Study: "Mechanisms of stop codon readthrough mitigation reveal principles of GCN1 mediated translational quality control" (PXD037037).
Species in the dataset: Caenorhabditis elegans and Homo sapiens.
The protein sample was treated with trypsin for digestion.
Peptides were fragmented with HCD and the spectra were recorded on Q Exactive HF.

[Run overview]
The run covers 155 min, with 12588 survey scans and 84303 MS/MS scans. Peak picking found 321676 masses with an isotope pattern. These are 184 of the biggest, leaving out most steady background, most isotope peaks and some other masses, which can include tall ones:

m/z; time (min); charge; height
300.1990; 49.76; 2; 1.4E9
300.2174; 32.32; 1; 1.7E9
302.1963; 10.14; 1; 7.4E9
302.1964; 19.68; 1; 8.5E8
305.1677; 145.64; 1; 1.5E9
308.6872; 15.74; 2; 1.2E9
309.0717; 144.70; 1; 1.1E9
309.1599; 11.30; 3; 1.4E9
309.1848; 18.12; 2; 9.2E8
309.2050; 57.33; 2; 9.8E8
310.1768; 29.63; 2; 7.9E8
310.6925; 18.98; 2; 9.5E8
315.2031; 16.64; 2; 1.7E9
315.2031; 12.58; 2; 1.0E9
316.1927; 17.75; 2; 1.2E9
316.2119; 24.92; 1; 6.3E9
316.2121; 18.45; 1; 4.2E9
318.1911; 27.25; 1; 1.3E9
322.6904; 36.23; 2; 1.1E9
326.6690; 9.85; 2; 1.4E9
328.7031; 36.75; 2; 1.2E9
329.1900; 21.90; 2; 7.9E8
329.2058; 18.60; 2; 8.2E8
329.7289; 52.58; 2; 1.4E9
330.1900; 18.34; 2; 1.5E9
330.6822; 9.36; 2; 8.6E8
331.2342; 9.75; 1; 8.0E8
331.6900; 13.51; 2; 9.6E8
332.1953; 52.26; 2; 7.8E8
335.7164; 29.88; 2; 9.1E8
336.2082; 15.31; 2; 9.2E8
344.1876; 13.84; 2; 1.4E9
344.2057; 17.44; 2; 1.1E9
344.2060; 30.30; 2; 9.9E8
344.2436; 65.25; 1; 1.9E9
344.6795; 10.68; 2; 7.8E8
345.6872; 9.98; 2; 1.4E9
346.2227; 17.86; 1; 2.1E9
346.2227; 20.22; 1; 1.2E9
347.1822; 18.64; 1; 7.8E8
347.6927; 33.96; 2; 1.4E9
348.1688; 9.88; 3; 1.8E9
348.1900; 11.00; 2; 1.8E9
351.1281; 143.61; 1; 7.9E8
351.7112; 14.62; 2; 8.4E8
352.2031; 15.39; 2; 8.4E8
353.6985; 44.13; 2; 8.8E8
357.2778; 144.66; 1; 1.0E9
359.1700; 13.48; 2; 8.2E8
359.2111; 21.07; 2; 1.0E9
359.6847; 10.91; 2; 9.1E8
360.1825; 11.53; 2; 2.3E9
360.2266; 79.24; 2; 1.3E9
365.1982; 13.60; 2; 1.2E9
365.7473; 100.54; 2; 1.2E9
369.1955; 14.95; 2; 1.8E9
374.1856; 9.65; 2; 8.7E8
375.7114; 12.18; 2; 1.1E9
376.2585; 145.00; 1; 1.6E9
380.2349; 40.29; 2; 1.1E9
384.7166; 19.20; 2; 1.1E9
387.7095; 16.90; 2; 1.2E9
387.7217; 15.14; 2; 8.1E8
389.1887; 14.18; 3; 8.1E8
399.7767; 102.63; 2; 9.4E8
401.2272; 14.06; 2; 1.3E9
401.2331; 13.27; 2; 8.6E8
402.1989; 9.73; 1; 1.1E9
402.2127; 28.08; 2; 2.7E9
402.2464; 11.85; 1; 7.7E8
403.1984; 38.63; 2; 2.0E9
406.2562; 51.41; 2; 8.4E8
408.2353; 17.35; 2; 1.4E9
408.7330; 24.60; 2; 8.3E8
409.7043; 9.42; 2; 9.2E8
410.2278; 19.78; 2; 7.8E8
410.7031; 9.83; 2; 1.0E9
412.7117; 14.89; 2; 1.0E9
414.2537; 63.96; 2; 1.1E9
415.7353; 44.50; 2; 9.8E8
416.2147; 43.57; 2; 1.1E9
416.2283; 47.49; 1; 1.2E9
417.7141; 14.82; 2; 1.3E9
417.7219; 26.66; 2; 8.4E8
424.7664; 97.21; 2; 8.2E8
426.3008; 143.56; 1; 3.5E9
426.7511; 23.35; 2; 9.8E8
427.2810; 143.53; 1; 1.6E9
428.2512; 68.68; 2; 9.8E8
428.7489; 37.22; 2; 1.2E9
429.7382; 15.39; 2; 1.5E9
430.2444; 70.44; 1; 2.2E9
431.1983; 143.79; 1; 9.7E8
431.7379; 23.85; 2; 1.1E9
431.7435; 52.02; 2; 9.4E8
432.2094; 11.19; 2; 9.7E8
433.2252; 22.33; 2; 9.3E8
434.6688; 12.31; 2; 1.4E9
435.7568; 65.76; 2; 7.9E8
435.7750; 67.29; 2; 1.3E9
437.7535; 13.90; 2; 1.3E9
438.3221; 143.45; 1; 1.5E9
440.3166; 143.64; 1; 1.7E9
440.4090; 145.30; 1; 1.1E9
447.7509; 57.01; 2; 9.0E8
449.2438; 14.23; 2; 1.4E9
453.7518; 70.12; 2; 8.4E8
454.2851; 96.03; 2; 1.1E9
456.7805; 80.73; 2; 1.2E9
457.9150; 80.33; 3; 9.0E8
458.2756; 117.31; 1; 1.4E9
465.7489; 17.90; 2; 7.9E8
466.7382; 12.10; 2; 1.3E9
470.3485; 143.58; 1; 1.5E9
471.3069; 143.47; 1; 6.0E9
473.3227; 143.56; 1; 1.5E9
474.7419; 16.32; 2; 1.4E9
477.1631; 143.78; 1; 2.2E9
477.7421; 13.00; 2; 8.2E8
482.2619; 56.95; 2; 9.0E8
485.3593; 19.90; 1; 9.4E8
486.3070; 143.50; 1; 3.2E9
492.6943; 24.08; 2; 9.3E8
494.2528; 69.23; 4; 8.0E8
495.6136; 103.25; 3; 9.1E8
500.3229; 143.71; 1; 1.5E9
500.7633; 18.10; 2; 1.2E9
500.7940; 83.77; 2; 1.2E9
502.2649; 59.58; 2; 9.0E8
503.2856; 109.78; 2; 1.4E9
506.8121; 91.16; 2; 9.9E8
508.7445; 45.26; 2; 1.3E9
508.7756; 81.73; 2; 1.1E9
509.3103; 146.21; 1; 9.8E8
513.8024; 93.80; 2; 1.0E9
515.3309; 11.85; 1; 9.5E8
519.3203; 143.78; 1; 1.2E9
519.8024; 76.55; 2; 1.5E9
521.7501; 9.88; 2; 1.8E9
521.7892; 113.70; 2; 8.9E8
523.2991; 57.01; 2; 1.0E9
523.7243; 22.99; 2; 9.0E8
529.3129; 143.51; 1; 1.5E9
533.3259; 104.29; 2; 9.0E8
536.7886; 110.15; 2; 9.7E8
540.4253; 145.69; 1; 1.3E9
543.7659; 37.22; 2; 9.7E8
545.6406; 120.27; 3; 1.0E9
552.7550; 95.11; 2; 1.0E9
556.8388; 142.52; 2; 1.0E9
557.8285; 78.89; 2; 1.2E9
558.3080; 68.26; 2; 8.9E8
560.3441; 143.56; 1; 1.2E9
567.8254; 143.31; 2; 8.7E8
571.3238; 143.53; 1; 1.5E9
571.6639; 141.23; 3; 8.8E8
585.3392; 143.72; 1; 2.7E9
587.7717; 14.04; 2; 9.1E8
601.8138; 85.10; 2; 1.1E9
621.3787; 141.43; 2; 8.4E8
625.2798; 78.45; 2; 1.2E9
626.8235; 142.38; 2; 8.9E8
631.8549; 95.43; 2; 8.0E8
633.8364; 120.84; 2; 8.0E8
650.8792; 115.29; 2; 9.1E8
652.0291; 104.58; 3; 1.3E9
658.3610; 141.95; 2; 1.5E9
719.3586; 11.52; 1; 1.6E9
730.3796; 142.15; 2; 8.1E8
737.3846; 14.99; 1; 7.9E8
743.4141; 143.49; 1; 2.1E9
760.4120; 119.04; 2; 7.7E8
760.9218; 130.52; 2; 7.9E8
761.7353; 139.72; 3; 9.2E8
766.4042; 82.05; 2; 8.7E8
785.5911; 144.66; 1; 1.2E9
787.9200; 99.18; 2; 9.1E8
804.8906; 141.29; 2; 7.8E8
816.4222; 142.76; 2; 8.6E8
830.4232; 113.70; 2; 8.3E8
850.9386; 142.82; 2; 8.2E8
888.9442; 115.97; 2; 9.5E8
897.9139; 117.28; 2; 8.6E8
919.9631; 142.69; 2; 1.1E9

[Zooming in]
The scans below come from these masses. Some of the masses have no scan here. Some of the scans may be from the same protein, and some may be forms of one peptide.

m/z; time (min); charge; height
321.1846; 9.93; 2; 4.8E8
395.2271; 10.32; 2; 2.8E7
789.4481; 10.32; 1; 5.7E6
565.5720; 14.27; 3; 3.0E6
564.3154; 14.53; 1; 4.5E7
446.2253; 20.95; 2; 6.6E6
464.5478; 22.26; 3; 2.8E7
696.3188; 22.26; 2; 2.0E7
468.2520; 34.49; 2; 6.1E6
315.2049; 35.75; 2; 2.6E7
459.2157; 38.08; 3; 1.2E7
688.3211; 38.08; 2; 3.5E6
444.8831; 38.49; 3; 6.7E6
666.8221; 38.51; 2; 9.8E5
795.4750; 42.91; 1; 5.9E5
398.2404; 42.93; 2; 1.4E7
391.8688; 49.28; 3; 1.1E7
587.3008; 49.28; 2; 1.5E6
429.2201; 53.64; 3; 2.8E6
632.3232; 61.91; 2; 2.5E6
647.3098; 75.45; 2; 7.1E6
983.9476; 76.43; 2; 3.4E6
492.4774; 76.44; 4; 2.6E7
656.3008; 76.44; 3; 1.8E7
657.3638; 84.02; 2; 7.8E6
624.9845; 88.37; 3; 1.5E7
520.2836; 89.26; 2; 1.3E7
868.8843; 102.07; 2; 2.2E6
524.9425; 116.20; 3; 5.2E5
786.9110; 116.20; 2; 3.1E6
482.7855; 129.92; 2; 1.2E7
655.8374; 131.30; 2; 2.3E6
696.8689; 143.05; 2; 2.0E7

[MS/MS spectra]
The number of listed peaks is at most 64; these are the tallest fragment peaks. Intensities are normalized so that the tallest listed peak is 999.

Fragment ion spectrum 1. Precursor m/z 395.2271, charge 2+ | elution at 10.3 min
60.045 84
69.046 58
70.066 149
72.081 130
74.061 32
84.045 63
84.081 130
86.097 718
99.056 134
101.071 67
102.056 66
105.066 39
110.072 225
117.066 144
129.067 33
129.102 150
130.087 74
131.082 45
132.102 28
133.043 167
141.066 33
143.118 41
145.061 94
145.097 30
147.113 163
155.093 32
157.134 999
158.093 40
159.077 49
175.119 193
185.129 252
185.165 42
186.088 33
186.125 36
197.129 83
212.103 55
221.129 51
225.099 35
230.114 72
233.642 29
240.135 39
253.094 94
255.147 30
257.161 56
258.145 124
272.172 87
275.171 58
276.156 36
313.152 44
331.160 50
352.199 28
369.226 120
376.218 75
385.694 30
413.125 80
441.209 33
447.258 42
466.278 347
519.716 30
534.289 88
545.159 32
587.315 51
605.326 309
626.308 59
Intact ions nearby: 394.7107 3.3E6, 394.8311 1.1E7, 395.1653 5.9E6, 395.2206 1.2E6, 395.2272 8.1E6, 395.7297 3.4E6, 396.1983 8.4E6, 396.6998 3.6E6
Top hit: AIASATQK
Match confidence: firm, 99%
Identified fragments:
S immonium 60.045
T immonium 74.061
Q-NH3 immonium 84.045
K-NH3 immonium 84.081
L/I immonium 86.097
Q immonium 101.071
y1-H2O 129.102
y1-NH3 130.087
int(AS-CO) 131.082
int(AS-H2O) 141.066
y1 147.113
a2 157.134
int(AS) 159.077
b2 185.129
int(TQ-H2O) 212.103
int(TQ) 230.114
y2-H2O 257.161
y2-NH3 258.145
y2 275.171
int(ASAT) 331.160
y3 376.218
y4 447.258
y5 534.289
y6-H2O 587.315
y6 605.326

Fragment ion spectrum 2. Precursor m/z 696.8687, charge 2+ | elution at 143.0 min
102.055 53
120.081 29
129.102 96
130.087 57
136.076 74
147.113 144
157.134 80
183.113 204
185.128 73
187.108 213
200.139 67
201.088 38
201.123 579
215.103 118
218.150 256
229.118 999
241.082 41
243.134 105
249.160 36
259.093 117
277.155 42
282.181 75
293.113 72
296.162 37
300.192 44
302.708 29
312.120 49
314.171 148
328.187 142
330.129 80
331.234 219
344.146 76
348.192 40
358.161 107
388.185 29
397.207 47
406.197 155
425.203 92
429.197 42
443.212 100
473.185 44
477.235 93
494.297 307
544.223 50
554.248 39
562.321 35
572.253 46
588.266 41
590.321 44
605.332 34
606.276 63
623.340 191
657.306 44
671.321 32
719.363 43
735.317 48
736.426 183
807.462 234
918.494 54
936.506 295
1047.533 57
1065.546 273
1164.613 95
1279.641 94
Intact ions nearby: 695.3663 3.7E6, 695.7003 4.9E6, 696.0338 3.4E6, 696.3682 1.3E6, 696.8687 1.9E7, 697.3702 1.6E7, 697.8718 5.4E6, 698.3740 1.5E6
Top hit: LDVEEALEYLAK
Match confidence: firm, 99%
Identified fragments:
E immonium 102.055
y1-H2O 129.102
y1-NH3 130.087
Y immonium 136.076
y1 147.113
int(AL-CO) 157.134
int(AL) 185.128
int(DV-CO) 187.108
y2-H2O 200.139
int(EA) 201.088
a2 201.123
int(DV) 215.103
y2 218.150
b2 229.118
int(EE-H2O) 241.082
int(LE) 243.134
int(YL-CO) 249.160
int(EE) 259.093
int(YL) 277.155
int(EY) 293.113
int(EAL-H2O) 296.162
a3 300.192
int(EEA-H2O) 312.120
int(EAL) 314.171
b3 328.187
int(EEA) 330.129
y3 331.234
int(DVE) 344.146
int(YLA) 348.192
int(VEE) 358.161
int(LEY-H2O) 388.185
int(LEY) 406.197
int(VEEA) 429.197
int(EEAL) 443.212
int(DVEE) 473.185
int(ALEY) 477.235
y4 494.297
y5-H2O 605.332
y5 623.340
b6 657.306
y6 736.426
y7 807.462
y8-H2O 918.494
y8 936.506
y9-H2O 1047.533
y9 1065.546
y10 1164.613
y11 1279.641

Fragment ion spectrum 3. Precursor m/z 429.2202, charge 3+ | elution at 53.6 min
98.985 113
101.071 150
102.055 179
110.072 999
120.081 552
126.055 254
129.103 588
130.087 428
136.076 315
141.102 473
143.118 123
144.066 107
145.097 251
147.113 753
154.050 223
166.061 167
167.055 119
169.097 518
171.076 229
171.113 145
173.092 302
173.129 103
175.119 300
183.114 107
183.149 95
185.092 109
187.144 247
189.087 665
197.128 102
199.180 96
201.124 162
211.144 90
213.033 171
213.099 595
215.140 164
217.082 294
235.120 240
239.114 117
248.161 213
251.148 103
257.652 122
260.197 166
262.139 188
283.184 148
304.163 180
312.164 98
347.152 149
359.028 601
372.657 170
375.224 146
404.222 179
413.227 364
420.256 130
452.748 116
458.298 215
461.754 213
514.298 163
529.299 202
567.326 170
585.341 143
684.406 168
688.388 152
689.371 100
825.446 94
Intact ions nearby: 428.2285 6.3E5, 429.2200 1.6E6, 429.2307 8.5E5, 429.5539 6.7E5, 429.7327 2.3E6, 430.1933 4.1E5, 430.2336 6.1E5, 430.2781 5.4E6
Top hit: SEFPHTEPLTK
Match confidence: firm, 99%
Identified fragments:
E immonium 102.055
H immonium 110.072
F immonium 120.081
y1-H2O 129.103
y1-NH3 130.087
y1 147.113
a2 189.087
b2 217.082
y2 248.161
y7-H2O++ 404.222
y7++ 413.227
y8-H2O++ 452.748
y4 458.298
y8++ 461.754
y6 688.388
y7 825.446

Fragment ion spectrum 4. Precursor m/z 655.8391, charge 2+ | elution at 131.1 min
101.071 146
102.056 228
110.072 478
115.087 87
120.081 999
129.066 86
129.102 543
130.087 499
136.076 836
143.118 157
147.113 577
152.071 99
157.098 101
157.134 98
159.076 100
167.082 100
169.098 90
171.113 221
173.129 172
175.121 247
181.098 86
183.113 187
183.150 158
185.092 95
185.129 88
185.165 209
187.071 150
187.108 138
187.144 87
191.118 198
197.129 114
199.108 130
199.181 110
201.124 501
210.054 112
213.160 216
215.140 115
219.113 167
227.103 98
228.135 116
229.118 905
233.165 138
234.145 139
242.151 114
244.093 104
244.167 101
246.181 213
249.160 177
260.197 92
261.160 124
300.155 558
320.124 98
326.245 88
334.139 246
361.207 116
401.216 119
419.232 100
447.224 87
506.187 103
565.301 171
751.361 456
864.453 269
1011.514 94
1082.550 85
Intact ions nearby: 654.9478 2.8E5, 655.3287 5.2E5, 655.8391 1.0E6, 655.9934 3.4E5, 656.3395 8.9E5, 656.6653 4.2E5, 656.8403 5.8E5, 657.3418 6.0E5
Top hit: IDAFLGEGFDVK
Match confidence: firm, 99%
Identified fragments:
E immonium 102.056
F immonium 120.081
y1-H2O 129.102
y1-NH3 130.087
int(LG-CO) 143.118
y1 147.113
int(DA-CO) 159.076
int(LG) 171.113
int(DA) 187.071
int(AF-CO) 191.118
a2 201.124
int(AF) 219.113
b2 229.118
int(FL-CO) 233.165
int(GEG) 244.093
y2 246.181
int(FL) 261.160
b3 300.155
int(GFD) 320.124
int(DAF) 334.139
y3 361.207
a4 419.232
b4 447.224
y5 565.301
y7 751.361
y8 864.453
y9 1011.514
y10 1082.550

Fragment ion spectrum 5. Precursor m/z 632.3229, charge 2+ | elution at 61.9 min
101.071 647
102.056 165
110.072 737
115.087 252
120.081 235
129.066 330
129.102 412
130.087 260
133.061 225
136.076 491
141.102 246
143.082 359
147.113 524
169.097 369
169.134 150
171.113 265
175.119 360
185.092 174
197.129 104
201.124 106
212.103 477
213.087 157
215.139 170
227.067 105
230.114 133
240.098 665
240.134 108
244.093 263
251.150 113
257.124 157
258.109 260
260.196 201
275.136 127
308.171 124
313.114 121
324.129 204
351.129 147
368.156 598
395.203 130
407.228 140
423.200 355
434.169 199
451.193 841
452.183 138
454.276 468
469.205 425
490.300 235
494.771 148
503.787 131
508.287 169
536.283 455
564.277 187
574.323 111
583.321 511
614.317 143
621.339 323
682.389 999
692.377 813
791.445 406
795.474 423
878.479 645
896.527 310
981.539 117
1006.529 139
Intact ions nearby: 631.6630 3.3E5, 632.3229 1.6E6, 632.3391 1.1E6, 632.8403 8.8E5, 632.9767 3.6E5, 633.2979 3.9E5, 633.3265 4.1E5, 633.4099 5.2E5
Top hit: AADQSVAMTTIR
Match confidence: firm, 99%
Identified fragments:
Q immonium 101.071
a2 115.087
b2 143.082
y1 175.119
a3 230.114
b3-H2O 240.098
b3 258.109
b4-H2O 368.156
y4 490.300
y9-H2O++ 494.771
y5 621.339
y6 692.377
y7 791.445
y8 878.479
y9 1006.529

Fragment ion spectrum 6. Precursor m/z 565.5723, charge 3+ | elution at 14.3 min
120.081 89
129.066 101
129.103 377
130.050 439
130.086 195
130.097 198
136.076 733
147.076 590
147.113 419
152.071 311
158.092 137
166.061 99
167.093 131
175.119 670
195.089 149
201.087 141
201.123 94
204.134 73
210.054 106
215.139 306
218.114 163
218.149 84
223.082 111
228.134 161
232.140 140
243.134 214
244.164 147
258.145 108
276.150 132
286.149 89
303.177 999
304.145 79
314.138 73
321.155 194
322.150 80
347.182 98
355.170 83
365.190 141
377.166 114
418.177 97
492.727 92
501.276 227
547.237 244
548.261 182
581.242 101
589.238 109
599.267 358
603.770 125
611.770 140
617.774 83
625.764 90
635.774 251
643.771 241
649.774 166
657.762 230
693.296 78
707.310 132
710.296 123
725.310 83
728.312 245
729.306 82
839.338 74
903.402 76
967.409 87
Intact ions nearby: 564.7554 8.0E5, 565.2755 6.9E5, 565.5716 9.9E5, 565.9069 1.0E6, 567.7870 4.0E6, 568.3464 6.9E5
Top hit: M[Oxidation]RDQYEQHGH[Oxidation]YAQ
Match confidence: tentative, 40%
Lower-ranked matches: M[Oxidation]RDQYEQH[Oxidation]GHYAQ - speculative, 30%
The peaks do not settle the modification site.
Identified fragments under the best match:
y1-H2O 129.066
y1-NH3 130.050
Y immonium 136.076
y1 147.076
y2-NH3 201.087
y2 218.114
a2 276.150
b2 304.145
b3-CH4SO 355.170
b4 547.237
b9++ 581.242
b10++ 657.762
b5 710.296
y6 728.312
b6 839.338
b7-CH4SO 903.402

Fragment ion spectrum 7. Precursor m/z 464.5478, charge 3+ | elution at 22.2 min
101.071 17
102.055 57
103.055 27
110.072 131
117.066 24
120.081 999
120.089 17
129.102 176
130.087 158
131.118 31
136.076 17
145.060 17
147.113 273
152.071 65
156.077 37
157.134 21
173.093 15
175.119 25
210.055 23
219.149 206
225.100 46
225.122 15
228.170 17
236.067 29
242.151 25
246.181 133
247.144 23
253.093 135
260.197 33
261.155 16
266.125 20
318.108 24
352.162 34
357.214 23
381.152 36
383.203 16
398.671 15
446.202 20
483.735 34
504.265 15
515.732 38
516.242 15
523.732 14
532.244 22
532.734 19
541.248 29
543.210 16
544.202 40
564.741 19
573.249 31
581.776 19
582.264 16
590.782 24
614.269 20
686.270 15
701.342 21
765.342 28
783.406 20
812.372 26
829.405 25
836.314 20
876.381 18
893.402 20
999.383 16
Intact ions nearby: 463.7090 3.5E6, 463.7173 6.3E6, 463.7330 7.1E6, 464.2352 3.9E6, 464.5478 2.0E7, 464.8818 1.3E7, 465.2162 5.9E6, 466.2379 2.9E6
Top hit: FVDHQNM[Oxidation]EEVK
Match confidence: firm, 99%
Identified fragments:
Q immonium 101.071
E immonium 102.055
H immonium 110.072
F immonium 120.081
y1-H2O 129.102
y1-NH3 130.087
y1 147.113
a2 219.149
int(DH-CO) 225.100
y2-H2O 228.170
y2 246.181
b2 247.144
int(DH) 253.093
int(HQ) 266.125
int(VDH) 352.162
y3-H2O 357.214
int(DHQ) 381.152
y8-CH4SO++ 483.735
y4 504.265
y8++ 515.732
y9-CH4SO++ 541.248
y9++ 573.249
y6-CH4SO 701.342
y6 765.342
y7-CH4SO 829.405
y7-NH3 876.381
y7 893.402

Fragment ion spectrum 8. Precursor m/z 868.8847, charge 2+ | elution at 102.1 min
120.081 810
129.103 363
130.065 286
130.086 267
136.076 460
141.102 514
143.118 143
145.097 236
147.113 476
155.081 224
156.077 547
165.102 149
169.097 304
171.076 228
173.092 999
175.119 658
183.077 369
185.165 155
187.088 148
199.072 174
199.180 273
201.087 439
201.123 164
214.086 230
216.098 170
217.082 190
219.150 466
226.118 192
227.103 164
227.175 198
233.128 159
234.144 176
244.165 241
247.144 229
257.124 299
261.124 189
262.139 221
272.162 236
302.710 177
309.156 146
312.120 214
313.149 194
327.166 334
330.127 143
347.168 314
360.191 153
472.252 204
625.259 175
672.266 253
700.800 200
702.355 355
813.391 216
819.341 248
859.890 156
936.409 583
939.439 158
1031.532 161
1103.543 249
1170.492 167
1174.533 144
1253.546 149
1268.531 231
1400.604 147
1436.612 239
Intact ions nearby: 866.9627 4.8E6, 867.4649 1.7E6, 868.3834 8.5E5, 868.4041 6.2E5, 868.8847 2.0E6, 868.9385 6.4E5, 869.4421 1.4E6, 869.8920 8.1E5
Top hit: VFSNDNQLFC[Carbamidomethyl]DYSK
Match confidence: good, 90%
Identified fragments:
F immonium 120.081
y1-H2O 129.103
y1-NH3 130.086
Y immonium 136.076
y1 147.113
a2 219.150
y2 234.144
b2 247.144
y5 672.266
y6 819.341
parent-H2O++ 859.890
y9 1174.533
Likely interfering peptide: LWPAGSSTPVDYDGDR, charge 2, m/z 868.40; its peaks: y1 175.119, y3 347.168, y5 625.259, y8 936.409, y12 1268.531

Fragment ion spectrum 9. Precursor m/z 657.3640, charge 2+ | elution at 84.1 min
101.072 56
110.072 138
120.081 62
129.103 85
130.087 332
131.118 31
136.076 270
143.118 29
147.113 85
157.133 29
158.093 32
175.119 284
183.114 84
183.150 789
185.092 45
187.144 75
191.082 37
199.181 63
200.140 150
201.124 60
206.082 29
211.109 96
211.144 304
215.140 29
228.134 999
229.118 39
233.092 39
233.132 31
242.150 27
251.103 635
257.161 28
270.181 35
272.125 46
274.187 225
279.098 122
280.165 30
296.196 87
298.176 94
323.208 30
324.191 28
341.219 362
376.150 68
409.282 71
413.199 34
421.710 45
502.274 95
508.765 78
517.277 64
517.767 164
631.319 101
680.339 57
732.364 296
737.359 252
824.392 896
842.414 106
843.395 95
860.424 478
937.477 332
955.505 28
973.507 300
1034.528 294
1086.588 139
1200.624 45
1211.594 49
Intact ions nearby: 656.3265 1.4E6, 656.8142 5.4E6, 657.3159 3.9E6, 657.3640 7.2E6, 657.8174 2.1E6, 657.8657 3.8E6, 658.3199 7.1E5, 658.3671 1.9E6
Top hit: INLLQTENNVR
Match confidence: firm, 99%
Identified fragments:
Q immonium 101.072
y1-NH3 158.093
y1 175.119
a2 200.140
b2-NH3 211.109
b2 228.134
y2-NH3 257.161
y2 274.187
b3-H2O 323.208
b3-NH3 324.191
b3 341.219
y7-H2O++ 421.710
y4 502.274
y5 631.319
y6 732.364
y7-H2O 842.414
y7-NH3 843.395
y7 860.424
y8-H2O 955.505
y8 973.507
y9 1086.588
y10 1200.624
Likely interfering peptide: DYPLSGYNEVR, charge 2, m/z 656.81; its peaks: b2 279.098, b3 376.150, y4 517.277, y5 680.339, y6 737.359, y7 824.392, y8 937.477, y9 1034.528

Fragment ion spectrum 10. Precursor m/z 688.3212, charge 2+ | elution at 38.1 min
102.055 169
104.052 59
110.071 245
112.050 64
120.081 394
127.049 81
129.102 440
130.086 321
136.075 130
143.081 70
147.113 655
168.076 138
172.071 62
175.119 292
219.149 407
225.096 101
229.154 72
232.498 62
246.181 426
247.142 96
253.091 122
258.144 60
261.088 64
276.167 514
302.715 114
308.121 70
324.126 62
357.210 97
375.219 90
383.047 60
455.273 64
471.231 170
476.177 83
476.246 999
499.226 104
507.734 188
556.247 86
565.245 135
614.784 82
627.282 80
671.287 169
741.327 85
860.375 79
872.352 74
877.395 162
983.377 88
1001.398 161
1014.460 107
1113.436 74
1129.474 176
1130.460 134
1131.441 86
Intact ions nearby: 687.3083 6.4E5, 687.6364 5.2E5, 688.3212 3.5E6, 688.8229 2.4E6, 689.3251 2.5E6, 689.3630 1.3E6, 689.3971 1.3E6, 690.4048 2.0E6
Against scan 7, this peptide measures about 15.99 Da lighter. Recurring here: scan 7's b2, y1 and y2. Moved by the same mass, divided by the ion's charge: scan 7's y7 to 877.395, y8++ to 507.734, y9++ to 565.245.
Top hit: FVDHQNMEEVK
Match confidence: firm, 99%
Identified fragments:
E immonium 102.055
M immonium 104.052
H immonium 110.071
F immonium 120.081
y1-H2O 129.102
y1-NH3 130.086
y1 147.113
a2 219.149
int(DH-CO) 225.096
y2-NH3 229.154
y2 246.181
b2 247.142
int(DH) 253.091
int(ME) 261.088
y3-H2O 357.210
y3 375.219
a4 471.231
b4 499.226
y8++ 507.734
y9-H2O++ 556.247
y9++ 565.245
y10++ 614.784
b5 627.282
b6 741.327
y7-NH3 860.375
b7 872.352
y7 877.395
b8 1001.398
y8 1014.460
b9-NH3 1113.436
y9 1129.474
b9 1130.460

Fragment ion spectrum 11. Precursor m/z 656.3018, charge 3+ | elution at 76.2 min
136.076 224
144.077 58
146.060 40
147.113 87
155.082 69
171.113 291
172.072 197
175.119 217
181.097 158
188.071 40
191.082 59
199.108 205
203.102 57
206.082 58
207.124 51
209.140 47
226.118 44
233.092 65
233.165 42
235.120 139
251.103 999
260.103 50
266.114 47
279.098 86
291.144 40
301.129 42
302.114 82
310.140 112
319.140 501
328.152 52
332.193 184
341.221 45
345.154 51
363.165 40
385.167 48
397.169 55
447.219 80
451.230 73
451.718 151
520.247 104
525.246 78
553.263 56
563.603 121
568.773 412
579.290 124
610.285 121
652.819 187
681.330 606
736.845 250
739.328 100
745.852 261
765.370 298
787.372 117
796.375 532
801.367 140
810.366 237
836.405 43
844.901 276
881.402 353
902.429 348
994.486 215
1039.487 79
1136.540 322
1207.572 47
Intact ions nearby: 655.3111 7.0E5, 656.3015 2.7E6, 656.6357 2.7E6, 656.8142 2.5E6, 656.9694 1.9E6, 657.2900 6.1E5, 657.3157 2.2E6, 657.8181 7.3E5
Top hit: DYPTEGPAPHHWQFER
Match confidence: firm, 99%
Identified fragments:
Y immonium 136.076
int(GP) 155.082
int(PT-CO) 171.113
y1 175.119
int(PT-H2O) 181.097
int(PT) 199.108
int(PH-CO) 207.124
y3++ 226.118
int(PH) 235.120
a2 251.103
b2 279.098
int(PTE-H2O) 310.140
int(PTE) 328.152
y3 451.230
y6++ 451.718
y7++ 520.247
int(PTEGPA) 553.263
y14+++ 563.603
y8++ 568.773
y4 579.290
y10++ 652.819
y11++ 681.330
y12-H2O++ 736.845
y12++ 745.852
y5 765.370
y13-H2O++ 787.372
y13++ 796.375
y14++ 844.901
y6 902.429
y7 1039.487
y8 1136.540
y9 1207.572
Likely interfering peptide: NGFLAAEYDGQK, charge 2, m/z 656.81; its peaks: y1 147.113, b2 172.072, b3 319.140, y3 332.193, y4 447.219, y5 610.285, y6 739.328, y7 810.366, y8 881.402, y9 994.486

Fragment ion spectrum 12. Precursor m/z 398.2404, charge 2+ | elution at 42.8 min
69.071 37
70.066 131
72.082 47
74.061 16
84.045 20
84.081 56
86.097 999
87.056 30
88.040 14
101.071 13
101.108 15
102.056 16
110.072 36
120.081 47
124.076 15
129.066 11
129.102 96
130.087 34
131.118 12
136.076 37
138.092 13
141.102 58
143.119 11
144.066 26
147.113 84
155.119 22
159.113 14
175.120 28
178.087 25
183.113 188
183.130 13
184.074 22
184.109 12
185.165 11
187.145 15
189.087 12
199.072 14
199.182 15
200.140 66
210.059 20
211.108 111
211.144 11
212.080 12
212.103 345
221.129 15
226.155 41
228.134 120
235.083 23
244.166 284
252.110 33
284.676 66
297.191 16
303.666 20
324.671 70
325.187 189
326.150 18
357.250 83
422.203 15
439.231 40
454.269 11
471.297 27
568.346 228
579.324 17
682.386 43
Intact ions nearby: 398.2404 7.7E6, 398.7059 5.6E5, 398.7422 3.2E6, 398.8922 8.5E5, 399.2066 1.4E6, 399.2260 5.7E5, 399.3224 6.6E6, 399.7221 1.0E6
Top hit: INPNLPK
Match confidence: firm, 99%
Identified fragments:
P immonium 70.066
K-NH3 immonium 84.081
L/I immonium 86.097
N immonium 87.056
K immonium 101.108
y1-H2O 129.102
y1-NH3 130.087
y1 147.113
int(NP-CO) 184.109
a2 200.140
b2-NH3 211.108
int(LP) 211.144
int(NP) 212.103
y2-H2O 226.155
b2 228.134
y2 244.166
y5++ 284.676
a3 297.191
b3 325.187
y3 357.250
b4-NH3 422.203
b4 439.231
y4-NH3 454.269
y4 471.297
y5 568.346
y6 682.386

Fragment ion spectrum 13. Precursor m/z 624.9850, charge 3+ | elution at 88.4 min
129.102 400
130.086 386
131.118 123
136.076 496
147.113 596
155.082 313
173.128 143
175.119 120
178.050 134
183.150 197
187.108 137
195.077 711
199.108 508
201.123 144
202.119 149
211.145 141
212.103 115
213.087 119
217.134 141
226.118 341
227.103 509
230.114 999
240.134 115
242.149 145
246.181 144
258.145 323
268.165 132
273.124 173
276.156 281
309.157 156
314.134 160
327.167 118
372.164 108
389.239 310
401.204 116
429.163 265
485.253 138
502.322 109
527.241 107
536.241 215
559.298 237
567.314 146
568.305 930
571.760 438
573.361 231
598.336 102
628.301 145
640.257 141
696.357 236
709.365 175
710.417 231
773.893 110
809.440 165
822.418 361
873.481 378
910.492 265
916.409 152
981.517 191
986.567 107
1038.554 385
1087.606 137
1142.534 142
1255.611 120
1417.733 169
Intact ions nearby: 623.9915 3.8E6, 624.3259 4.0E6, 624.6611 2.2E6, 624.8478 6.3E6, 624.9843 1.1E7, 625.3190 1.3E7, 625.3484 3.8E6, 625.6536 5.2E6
Top hit: TQPESDQTIYHAIIEK
Match confidence: firm, 99%
Identified fragments:
y1-H2O 129.102
y1-NH3 130.086
Y immonium 136.076
y1 147.113
a2 202.119
b2-H2O 212.103
b2-NH3 213.087
b2 230.114
y2-H2O 258.145
y2 276.156
b3-H2O 309.157
int(PES) 314.134
b3 327.167
int(YHA) 372.164
y3 389.239
int(PESD) 429.163
int(IYHA) 485.253
y4 502.322
y5 573.361
b6-H2O 640.257
y12++ 709.365
y6 710.417
y13++ 773.893
y14++ 822.418
y7 873.481
y8 986.567
y9 1087.606
y12 1417.733

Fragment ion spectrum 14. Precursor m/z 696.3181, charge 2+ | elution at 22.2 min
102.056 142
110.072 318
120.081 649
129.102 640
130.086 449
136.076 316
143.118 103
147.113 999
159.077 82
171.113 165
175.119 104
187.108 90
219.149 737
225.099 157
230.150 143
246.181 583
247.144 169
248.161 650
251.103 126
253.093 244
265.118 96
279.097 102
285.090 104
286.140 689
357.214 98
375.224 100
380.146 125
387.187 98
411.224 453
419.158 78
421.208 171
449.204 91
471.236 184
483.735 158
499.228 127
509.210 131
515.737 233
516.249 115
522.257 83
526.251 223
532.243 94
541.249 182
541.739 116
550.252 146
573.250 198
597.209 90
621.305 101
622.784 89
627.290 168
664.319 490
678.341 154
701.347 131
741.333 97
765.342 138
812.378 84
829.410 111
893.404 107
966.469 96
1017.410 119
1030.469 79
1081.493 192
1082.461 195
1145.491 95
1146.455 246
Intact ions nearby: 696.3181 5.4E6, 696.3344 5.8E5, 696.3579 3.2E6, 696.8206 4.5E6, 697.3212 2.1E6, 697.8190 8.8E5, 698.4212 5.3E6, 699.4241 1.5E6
Same neutral mass as scan 7, in a different charge state and at about the same time. The peaks in common include that scan's b2, y1, y2, y6, y7, y8++ and y9++.
Top hit: FVDHQNM[Oxidation]EEVK
Match confidence: firm, 99%
Identified fragments:
E immonium 102.056
H immonium 110.072
F immonium 120.081
y1-H2O 129.102
y1-NH3 130.086
y1 147.113
a2 219.149
int(DH-CO) 225.099
y2 246.181
b2 247.144
int(DH) 253.093
y3-H2O 357.214
y3 375.224
a4 471.236
y8-CH4SO++ 483.735
b4 499.228
b8++ 509.210
y8++ 515.737
y9-CH4SO++ 541.249
y9++ 573.250
y10++ 622.784
b5 627.290
parent-CH4SO++ 664.319
y6-CH4SO 701.347
b6 741.333
y6 765.342
y7-CH4SO 829.410
y7 893.404
y8-CH4SO 966.469
b8 1017.410
y8 1030.469
y9-CH4SO 1081.493
b9-CH4SO 1082.461
y9 1145.491
b9 1146.455

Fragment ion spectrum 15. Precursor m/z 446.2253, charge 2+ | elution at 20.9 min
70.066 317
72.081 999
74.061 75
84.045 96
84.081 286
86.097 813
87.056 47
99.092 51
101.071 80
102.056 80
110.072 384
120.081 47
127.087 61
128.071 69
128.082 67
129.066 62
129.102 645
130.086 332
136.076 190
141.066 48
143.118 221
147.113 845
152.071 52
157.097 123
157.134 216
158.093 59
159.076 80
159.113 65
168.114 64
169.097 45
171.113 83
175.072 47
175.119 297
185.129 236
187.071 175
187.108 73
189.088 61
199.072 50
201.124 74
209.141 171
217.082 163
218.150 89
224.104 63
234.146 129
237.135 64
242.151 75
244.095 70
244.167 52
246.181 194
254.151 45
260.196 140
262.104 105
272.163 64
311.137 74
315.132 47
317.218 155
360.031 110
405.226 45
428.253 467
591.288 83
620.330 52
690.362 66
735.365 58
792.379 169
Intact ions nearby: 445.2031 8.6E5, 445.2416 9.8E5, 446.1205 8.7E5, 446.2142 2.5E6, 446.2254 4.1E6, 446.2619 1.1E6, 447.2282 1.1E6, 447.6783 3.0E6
Top hit: VGDDASLSK
Match confidence: firm, 99%
Identified fragments:
V immonium 72.081
K-NH3 immonium 84.081
L/I immonium 86.097
a2 129.102
y1-NH3 130.086
int(AS-H2O) 141.066
y1 147.113
b2 157.097
int(AS) 159.076
int(DA) 187.071
int(SL) 201.124
y2 234.146
int(ASL-H2O) 254.151
int(ASL) 272.163
y6 620.330
y7 735.365
y8 792.379

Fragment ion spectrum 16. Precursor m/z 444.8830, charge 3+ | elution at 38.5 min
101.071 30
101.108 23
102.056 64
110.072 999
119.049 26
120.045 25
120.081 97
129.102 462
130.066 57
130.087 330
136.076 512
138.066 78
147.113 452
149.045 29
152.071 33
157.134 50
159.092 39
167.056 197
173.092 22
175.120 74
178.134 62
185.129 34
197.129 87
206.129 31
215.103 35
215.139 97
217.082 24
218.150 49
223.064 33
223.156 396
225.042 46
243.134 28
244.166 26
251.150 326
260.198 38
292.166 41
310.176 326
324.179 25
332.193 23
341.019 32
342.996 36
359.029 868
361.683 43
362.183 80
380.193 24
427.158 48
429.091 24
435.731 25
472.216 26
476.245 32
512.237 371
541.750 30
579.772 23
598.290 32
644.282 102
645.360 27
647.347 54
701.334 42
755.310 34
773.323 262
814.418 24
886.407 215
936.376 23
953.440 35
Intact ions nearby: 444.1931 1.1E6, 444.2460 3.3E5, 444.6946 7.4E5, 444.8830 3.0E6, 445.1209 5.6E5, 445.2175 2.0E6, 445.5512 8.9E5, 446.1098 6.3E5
Top hit: HLEGERWDYK
Match confidence: firm, 99%
Identified fragments:
K immonium 101.108
E immonium 102.056
H immonium 110.072
y1-H2O 129.102
y1-NH3 130.087
Y immonium 136.076
y1 147.113
W immonium 159.092
int(LE-CO) 215.139
a2 223.156
int(LE) 243.134
b2 251.150
y2-H2O 292.166
y2 310.176
b6++ 361.683
b3-H2O 362.183
b3 380.193
int(EGER) 472.216
b8++ 512.237
y8++ 541.750
y9++ 598.290
y7 953.440

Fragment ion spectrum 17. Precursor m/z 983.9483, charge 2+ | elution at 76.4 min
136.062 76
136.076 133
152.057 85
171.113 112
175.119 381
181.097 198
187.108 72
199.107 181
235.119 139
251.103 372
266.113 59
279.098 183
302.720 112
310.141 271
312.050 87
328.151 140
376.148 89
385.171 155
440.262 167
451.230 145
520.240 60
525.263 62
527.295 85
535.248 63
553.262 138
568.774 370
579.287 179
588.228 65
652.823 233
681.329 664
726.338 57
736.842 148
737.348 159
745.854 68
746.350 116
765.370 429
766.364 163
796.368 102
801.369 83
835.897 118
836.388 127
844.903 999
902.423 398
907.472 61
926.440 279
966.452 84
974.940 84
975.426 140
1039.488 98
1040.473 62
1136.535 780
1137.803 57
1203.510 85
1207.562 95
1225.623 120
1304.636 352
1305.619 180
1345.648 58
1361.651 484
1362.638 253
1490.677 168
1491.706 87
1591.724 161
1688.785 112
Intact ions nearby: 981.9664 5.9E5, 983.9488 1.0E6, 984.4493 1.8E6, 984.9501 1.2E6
The same neutral mass as scan 11, in a different charge state and at about the same time. Shared peaks include scan 11's y8, y8++, y9, y10++, y11++, y12++, y13++ and y14++.
Top hit: DYPTEGPAPHHWQFER
Match confidence: firm, 99%
Identified fragments:
Y immonium 136.076
int(PT-CO) 171.113
y1 175.119
int(PT-H2O) 181.097
int(PT) 199.107
int(PH) 235.119
a2 251.103
b2 279.098
int(PTE-H2O) 310.141
int(PTE) 328.151
b3 376.148
int(PTEG) 385.171
y3 451.230
int(PTEGPA) 553.262
y8++ 568.774
y4 579.287
b5-H2O 588.228
y10++ 652.823
y11++ 681.329
y12-H2O++ 736.842
y12-NH3++ 737.348
y12++ 745.854
y12++ isotope 746.350
y5 765.370
y13++ 796.368
y14-H2O++ 835.897
y14-NH3++ 836.388
y14++ 844.903
y6 902.423
y15++ 926.440
parent-H2O++ 974.940
parent-NH3++ 975.426
y7 1039.488
y8 1136.535
y9 1207.562
y10 1304.636
y11 1361.651
y12 1490.677
y13 1591.724
y14 1688.785

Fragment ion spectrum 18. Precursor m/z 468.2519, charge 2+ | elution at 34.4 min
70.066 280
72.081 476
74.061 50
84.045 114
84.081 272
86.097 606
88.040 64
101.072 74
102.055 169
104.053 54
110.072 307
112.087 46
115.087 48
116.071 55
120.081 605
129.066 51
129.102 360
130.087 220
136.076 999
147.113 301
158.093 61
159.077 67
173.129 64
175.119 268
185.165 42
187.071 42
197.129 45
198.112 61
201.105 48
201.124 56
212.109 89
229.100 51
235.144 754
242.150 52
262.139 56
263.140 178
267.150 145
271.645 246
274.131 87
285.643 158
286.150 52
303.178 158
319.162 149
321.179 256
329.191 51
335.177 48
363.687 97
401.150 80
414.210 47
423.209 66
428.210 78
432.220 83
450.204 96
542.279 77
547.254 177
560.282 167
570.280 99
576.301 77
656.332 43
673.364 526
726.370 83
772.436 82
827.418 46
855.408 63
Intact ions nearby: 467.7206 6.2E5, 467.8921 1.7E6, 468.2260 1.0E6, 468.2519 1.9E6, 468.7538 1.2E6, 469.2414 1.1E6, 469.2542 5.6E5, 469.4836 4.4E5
Top hit: YVLQEQR
Match confidence: firm, 99%
Identified fragments:
V immonium 72.081
E-H2O immonium 84.045
L/I immonium 86.097
Q immonium 101.072
E immonium 102.055
R-NH3 immonium 112.087
Y immonium 136.076
y1-NH3 158.093
y1 175.119
a2 235.144
int(LQ) 242.150
b2 263.140
y2-NH3 286.150
y2 303.178
y3-H2O 414.210
y3 432.220
y4 560.282
y5-NH3 656.332
y5 673.364
y6 772.436

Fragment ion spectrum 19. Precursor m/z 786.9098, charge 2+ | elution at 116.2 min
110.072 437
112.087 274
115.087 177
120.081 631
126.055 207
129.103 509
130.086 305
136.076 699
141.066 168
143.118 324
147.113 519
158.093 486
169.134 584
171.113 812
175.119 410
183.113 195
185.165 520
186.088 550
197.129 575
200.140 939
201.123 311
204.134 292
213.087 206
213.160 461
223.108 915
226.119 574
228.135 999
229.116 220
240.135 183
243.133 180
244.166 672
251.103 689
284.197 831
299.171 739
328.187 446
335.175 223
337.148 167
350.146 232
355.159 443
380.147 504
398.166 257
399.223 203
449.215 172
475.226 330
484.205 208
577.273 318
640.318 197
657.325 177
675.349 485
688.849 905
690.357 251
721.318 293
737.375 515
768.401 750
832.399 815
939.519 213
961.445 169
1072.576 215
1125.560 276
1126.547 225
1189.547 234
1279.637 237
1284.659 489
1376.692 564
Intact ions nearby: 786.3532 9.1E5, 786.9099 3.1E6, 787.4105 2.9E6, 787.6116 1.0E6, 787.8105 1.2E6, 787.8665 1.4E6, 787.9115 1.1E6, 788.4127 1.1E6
Top hit: VPPPQTVFSVGEMGK
Match confidence: good, 90%
Identified fragments:
F immonium 120.081
y1-H2O 129.103
y1-NH3 130.086
y1 147.113
a2 169.134
b2 197.129
y2 204.134
y3 335.175
y12++ 640.318
y13++ 688.849
y14++ 737.375
y12 1279.637
y13 1376.692

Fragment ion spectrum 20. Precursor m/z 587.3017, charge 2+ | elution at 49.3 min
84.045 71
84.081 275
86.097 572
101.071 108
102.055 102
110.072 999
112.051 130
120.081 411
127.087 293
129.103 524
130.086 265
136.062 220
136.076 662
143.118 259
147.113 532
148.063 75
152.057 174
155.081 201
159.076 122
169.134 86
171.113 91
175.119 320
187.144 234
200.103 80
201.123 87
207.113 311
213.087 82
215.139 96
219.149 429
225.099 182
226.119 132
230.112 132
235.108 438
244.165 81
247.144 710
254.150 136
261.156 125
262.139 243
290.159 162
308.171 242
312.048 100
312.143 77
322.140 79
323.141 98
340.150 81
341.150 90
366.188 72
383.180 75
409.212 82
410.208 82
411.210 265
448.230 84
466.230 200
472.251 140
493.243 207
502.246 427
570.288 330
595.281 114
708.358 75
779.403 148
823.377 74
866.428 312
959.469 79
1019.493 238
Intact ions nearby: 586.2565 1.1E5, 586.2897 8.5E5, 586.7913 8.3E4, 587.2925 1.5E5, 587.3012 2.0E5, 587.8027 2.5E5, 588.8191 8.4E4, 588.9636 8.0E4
Top hit: AVHSALEGFDK
Match confidence: firm, 99%
Identified fragments:
E-H2O immonium 84.045
K-NH3 immonium 84.081
L/I immonium 86.097
E immonium 102.055
H immonium 110.072
F immonium 120.081
y1-H2O 129.103
y1-NH3 130.086
a2 143.118
y1 147.113
b2 171.113
y2 262.139
b3-H2O 290.159
b3 308.171
y3 409.212
b5-H2O 448.230
y4 466.230
y9-H2O++ 493.243
y9++ 502.246
y5 595.281
b7 708.358
y7 779.403
y8 866.428

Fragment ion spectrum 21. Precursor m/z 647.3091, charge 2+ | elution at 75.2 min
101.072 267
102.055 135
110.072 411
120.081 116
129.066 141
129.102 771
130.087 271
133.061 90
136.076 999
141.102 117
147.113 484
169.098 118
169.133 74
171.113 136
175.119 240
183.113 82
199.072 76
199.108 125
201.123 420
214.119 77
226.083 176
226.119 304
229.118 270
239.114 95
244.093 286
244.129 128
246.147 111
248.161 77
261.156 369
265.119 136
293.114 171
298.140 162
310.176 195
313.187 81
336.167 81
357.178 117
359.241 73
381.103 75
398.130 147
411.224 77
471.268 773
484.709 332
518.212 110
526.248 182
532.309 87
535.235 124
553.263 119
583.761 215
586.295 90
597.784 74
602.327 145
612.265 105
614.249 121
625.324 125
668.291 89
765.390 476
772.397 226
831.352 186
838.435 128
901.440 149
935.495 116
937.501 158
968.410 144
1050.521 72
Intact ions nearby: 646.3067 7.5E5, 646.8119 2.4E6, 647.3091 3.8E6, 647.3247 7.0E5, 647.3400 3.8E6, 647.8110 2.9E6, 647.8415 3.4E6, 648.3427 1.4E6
Top hit: ENDGIYNEIAR
Match confidence: firm, 99%
Identified fragments:
a1 102.055
Y immonium 136.076
y1 175.119
b2-H2O 226.083
b2 244.093
int(NEI) 357.178
y3 359.241
b4-H2O 398.130
y5 602.327
y6 765.390
y8 935.495
y9 1050.521

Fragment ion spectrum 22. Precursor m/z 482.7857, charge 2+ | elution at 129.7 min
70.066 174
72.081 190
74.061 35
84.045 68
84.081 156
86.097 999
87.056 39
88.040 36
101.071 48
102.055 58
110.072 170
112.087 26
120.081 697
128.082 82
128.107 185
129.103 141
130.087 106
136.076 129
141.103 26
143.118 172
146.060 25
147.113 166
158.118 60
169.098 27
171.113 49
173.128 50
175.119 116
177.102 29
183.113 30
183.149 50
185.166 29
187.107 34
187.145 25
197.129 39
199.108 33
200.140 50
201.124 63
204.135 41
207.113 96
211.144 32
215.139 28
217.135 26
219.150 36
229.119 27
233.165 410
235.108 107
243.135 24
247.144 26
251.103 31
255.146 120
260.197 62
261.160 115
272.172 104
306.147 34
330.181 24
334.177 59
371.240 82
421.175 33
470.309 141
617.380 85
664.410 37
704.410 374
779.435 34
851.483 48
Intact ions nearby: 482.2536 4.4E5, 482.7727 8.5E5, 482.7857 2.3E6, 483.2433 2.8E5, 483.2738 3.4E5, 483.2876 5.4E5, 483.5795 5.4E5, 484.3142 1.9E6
Top hit: LFSFVVPR
Match confidence: firm, 99%
Identified fragments:
P immonium 70.066
V immonium 72.081
L/I immonium 86.097
R-NH3 immonium 112.087
F immonium 120.081
y1 175.119
int(VP) 197.129
int(FS-CO) 207.113
int(FV-CO) 219.150
a2 233.165
int(FS) 235.108
int(FV) 247.144
y2-NH3 255.146
b2 261.160
y2 272.172
b3-H2O 330.181
int(SFV) 334.177
y3 371.240
y4 470.309
y5 617.380
y6 704.410
y7 851.483

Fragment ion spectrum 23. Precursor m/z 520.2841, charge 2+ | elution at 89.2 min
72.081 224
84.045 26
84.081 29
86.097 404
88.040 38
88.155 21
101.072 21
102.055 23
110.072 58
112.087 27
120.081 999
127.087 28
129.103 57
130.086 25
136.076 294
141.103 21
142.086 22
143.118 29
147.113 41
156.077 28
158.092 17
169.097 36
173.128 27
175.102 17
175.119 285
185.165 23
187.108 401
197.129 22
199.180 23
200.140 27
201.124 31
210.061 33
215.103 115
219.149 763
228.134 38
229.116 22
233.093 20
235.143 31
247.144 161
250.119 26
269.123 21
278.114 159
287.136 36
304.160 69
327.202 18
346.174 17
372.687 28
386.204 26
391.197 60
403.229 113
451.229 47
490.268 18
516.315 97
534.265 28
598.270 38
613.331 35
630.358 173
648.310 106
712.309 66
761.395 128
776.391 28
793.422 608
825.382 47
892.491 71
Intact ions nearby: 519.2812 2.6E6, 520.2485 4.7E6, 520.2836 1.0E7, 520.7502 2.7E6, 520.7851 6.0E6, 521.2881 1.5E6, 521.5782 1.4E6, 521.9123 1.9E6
Top hit: FVYNIVER
Match confidence: firm, 99%
Identified fragments:
V immonium 72.081
E-H2O immonium 84.045
L/I immonium 86.097
E immonium 102.055
R-NH3 immonium 112.087
F immonium 120.081
Y immonium 136.076
y1-NH3 158.092
y1 175.119
int(NI-CO) 200.140
a2 219.149
int(NI) 228.134
b2 247.144
int(YN-CO) 250.119
int(YN) 278.114
y2-NH3 287.136
y2 304.160
int(NIV) 327.202
y3-NH3 386.204
int(YNI) 391.197
y3 403.229
int(VYNI) 490.268
y4 516.315
y5-NH3 613.331
y5 630.358
y6-NH3 776.391
y6 793.422
y7 892.491

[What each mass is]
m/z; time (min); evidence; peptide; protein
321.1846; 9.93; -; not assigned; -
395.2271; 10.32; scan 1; AIASATQK; fbp-1
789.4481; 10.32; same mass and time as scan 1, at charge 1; AIASATQK; fbp-1
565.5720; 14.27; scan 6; M[Oxidation]RDQYEQHGH[Oxidation]YAQ (only a guess); ndub-5, if the peptide is right
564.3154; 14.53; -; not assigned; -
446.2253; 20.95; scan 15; VGDDASLSK; coa-7
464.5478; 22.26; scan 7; FVDHQNM[Oxidation]EEVK; dhs-9
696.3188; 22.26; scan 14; FVDHQNM[Oxidation]EEVK; dhs-9
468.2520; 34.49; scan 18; YVLQEQR; fbp-1
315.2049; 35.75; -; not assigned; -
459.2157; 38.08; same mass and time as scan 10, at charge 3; FVDHQNMEEVK; dhs-9
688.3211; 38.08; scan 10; FVDHQNMEEVK; dhs-9
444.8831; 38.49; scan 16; HLEGERWDYK; ndub-5
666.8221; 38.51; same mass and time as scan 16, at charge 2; HLEGERWDYK; ndub-5
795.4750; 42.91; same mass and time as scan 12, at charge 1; INPNLPK; nrf-5
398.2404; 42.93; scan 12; INPNLPK; nrf-5
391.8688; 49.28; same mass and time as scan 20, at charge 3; AVHSALEGFDK; alh-7
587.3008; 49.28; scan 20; AVHSALEGFDK; alh-7
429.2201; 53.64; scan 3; SEFPHTEPLTK; C2H2-type domain-containing protein (H2L064)
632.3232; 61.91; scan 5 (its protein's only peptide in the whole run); AADQSVAMTTIR; Ribulose-phosphate 3-epimerase (Q95ZW2) (rests on one peptide)
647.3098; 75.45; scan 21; ENDGIYNEIAR; ifc-2
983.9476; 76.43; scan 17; DYPTEGPAPHHWQFER; ndub-5
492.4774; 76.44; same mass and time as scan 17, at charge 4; DYPTEGPAPHHWQFER; ndub-5
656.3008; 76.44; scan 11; DYPTEGPAPHHWQFER; ndub-5
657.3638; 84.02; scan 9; INLLQTENNVR; ifc-2
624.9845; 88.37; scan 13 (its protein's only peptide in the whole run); TQPESDQTIYHAIIEK; 30S ribosomal protein S15 (A0A0K3AVS5) (rests on one peptide)
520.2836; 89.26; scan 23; FVYNIVER; C2H2-type domain-containing protein (H2L064)
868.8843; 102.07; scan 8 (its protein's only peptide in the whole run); VFSNDNQLFC[Carbamidomethyl]DYSK; C44E4.5 (rests on one peptide)
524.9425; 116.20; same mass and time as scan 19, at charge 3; VPPPQTVFSVGEMGK; C2H2-type domain-containing protein (H2L064)
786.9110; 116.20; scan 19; VPPPQTVFSVGEMGK; C2H2-type domain-containing protein (H2L064)
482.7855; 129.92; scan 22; LFSFVVPR; nrf-5
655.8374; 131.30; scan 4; IDAFLGEGFDVK; C45G9.5
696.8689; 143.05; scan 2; LDVEEALEYLAK; fbp-1

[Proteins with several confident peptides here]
- Scans 1, 2 and 18: 3 peptides of Fructose-1,6-bisphosphatase isozyme 2 (fbp-1, G5EBJ7). These scans cover residues 20-26, 48-55 and 327-338 of its 341 residues.
- Scans 3, 19 and 23: 3 peptides of C2H2-type domain-containing protein (CELE_Y14H12B.1, H2L064). These scans cover residues 151-173 and 225-235 of its 250 residues.
- Scans 9 and 21: 2 peptides of Intermediate filament protein ifc-2 (ifc-2, Q21067). These scans cover residues 187-197 and 223-233 of its 622 residues.
- Scans 11, 16 and 17: 2 peptides of NADH dehydrogenase [ubiquinone] 1 beta subcomplex subunit 5, mitochondrial (ndub-5, H2KYV1). These scans cover residues 84-99 and 143-152 of its 186 residues. Scan 6 may belong here too.
- Scans 12 and 22: 2 peptides of Nose resistant to fluoxetine protein 5 (nrf-5, Q93796). These scans cover residues 466-473 and 541-547 of its 551 residues.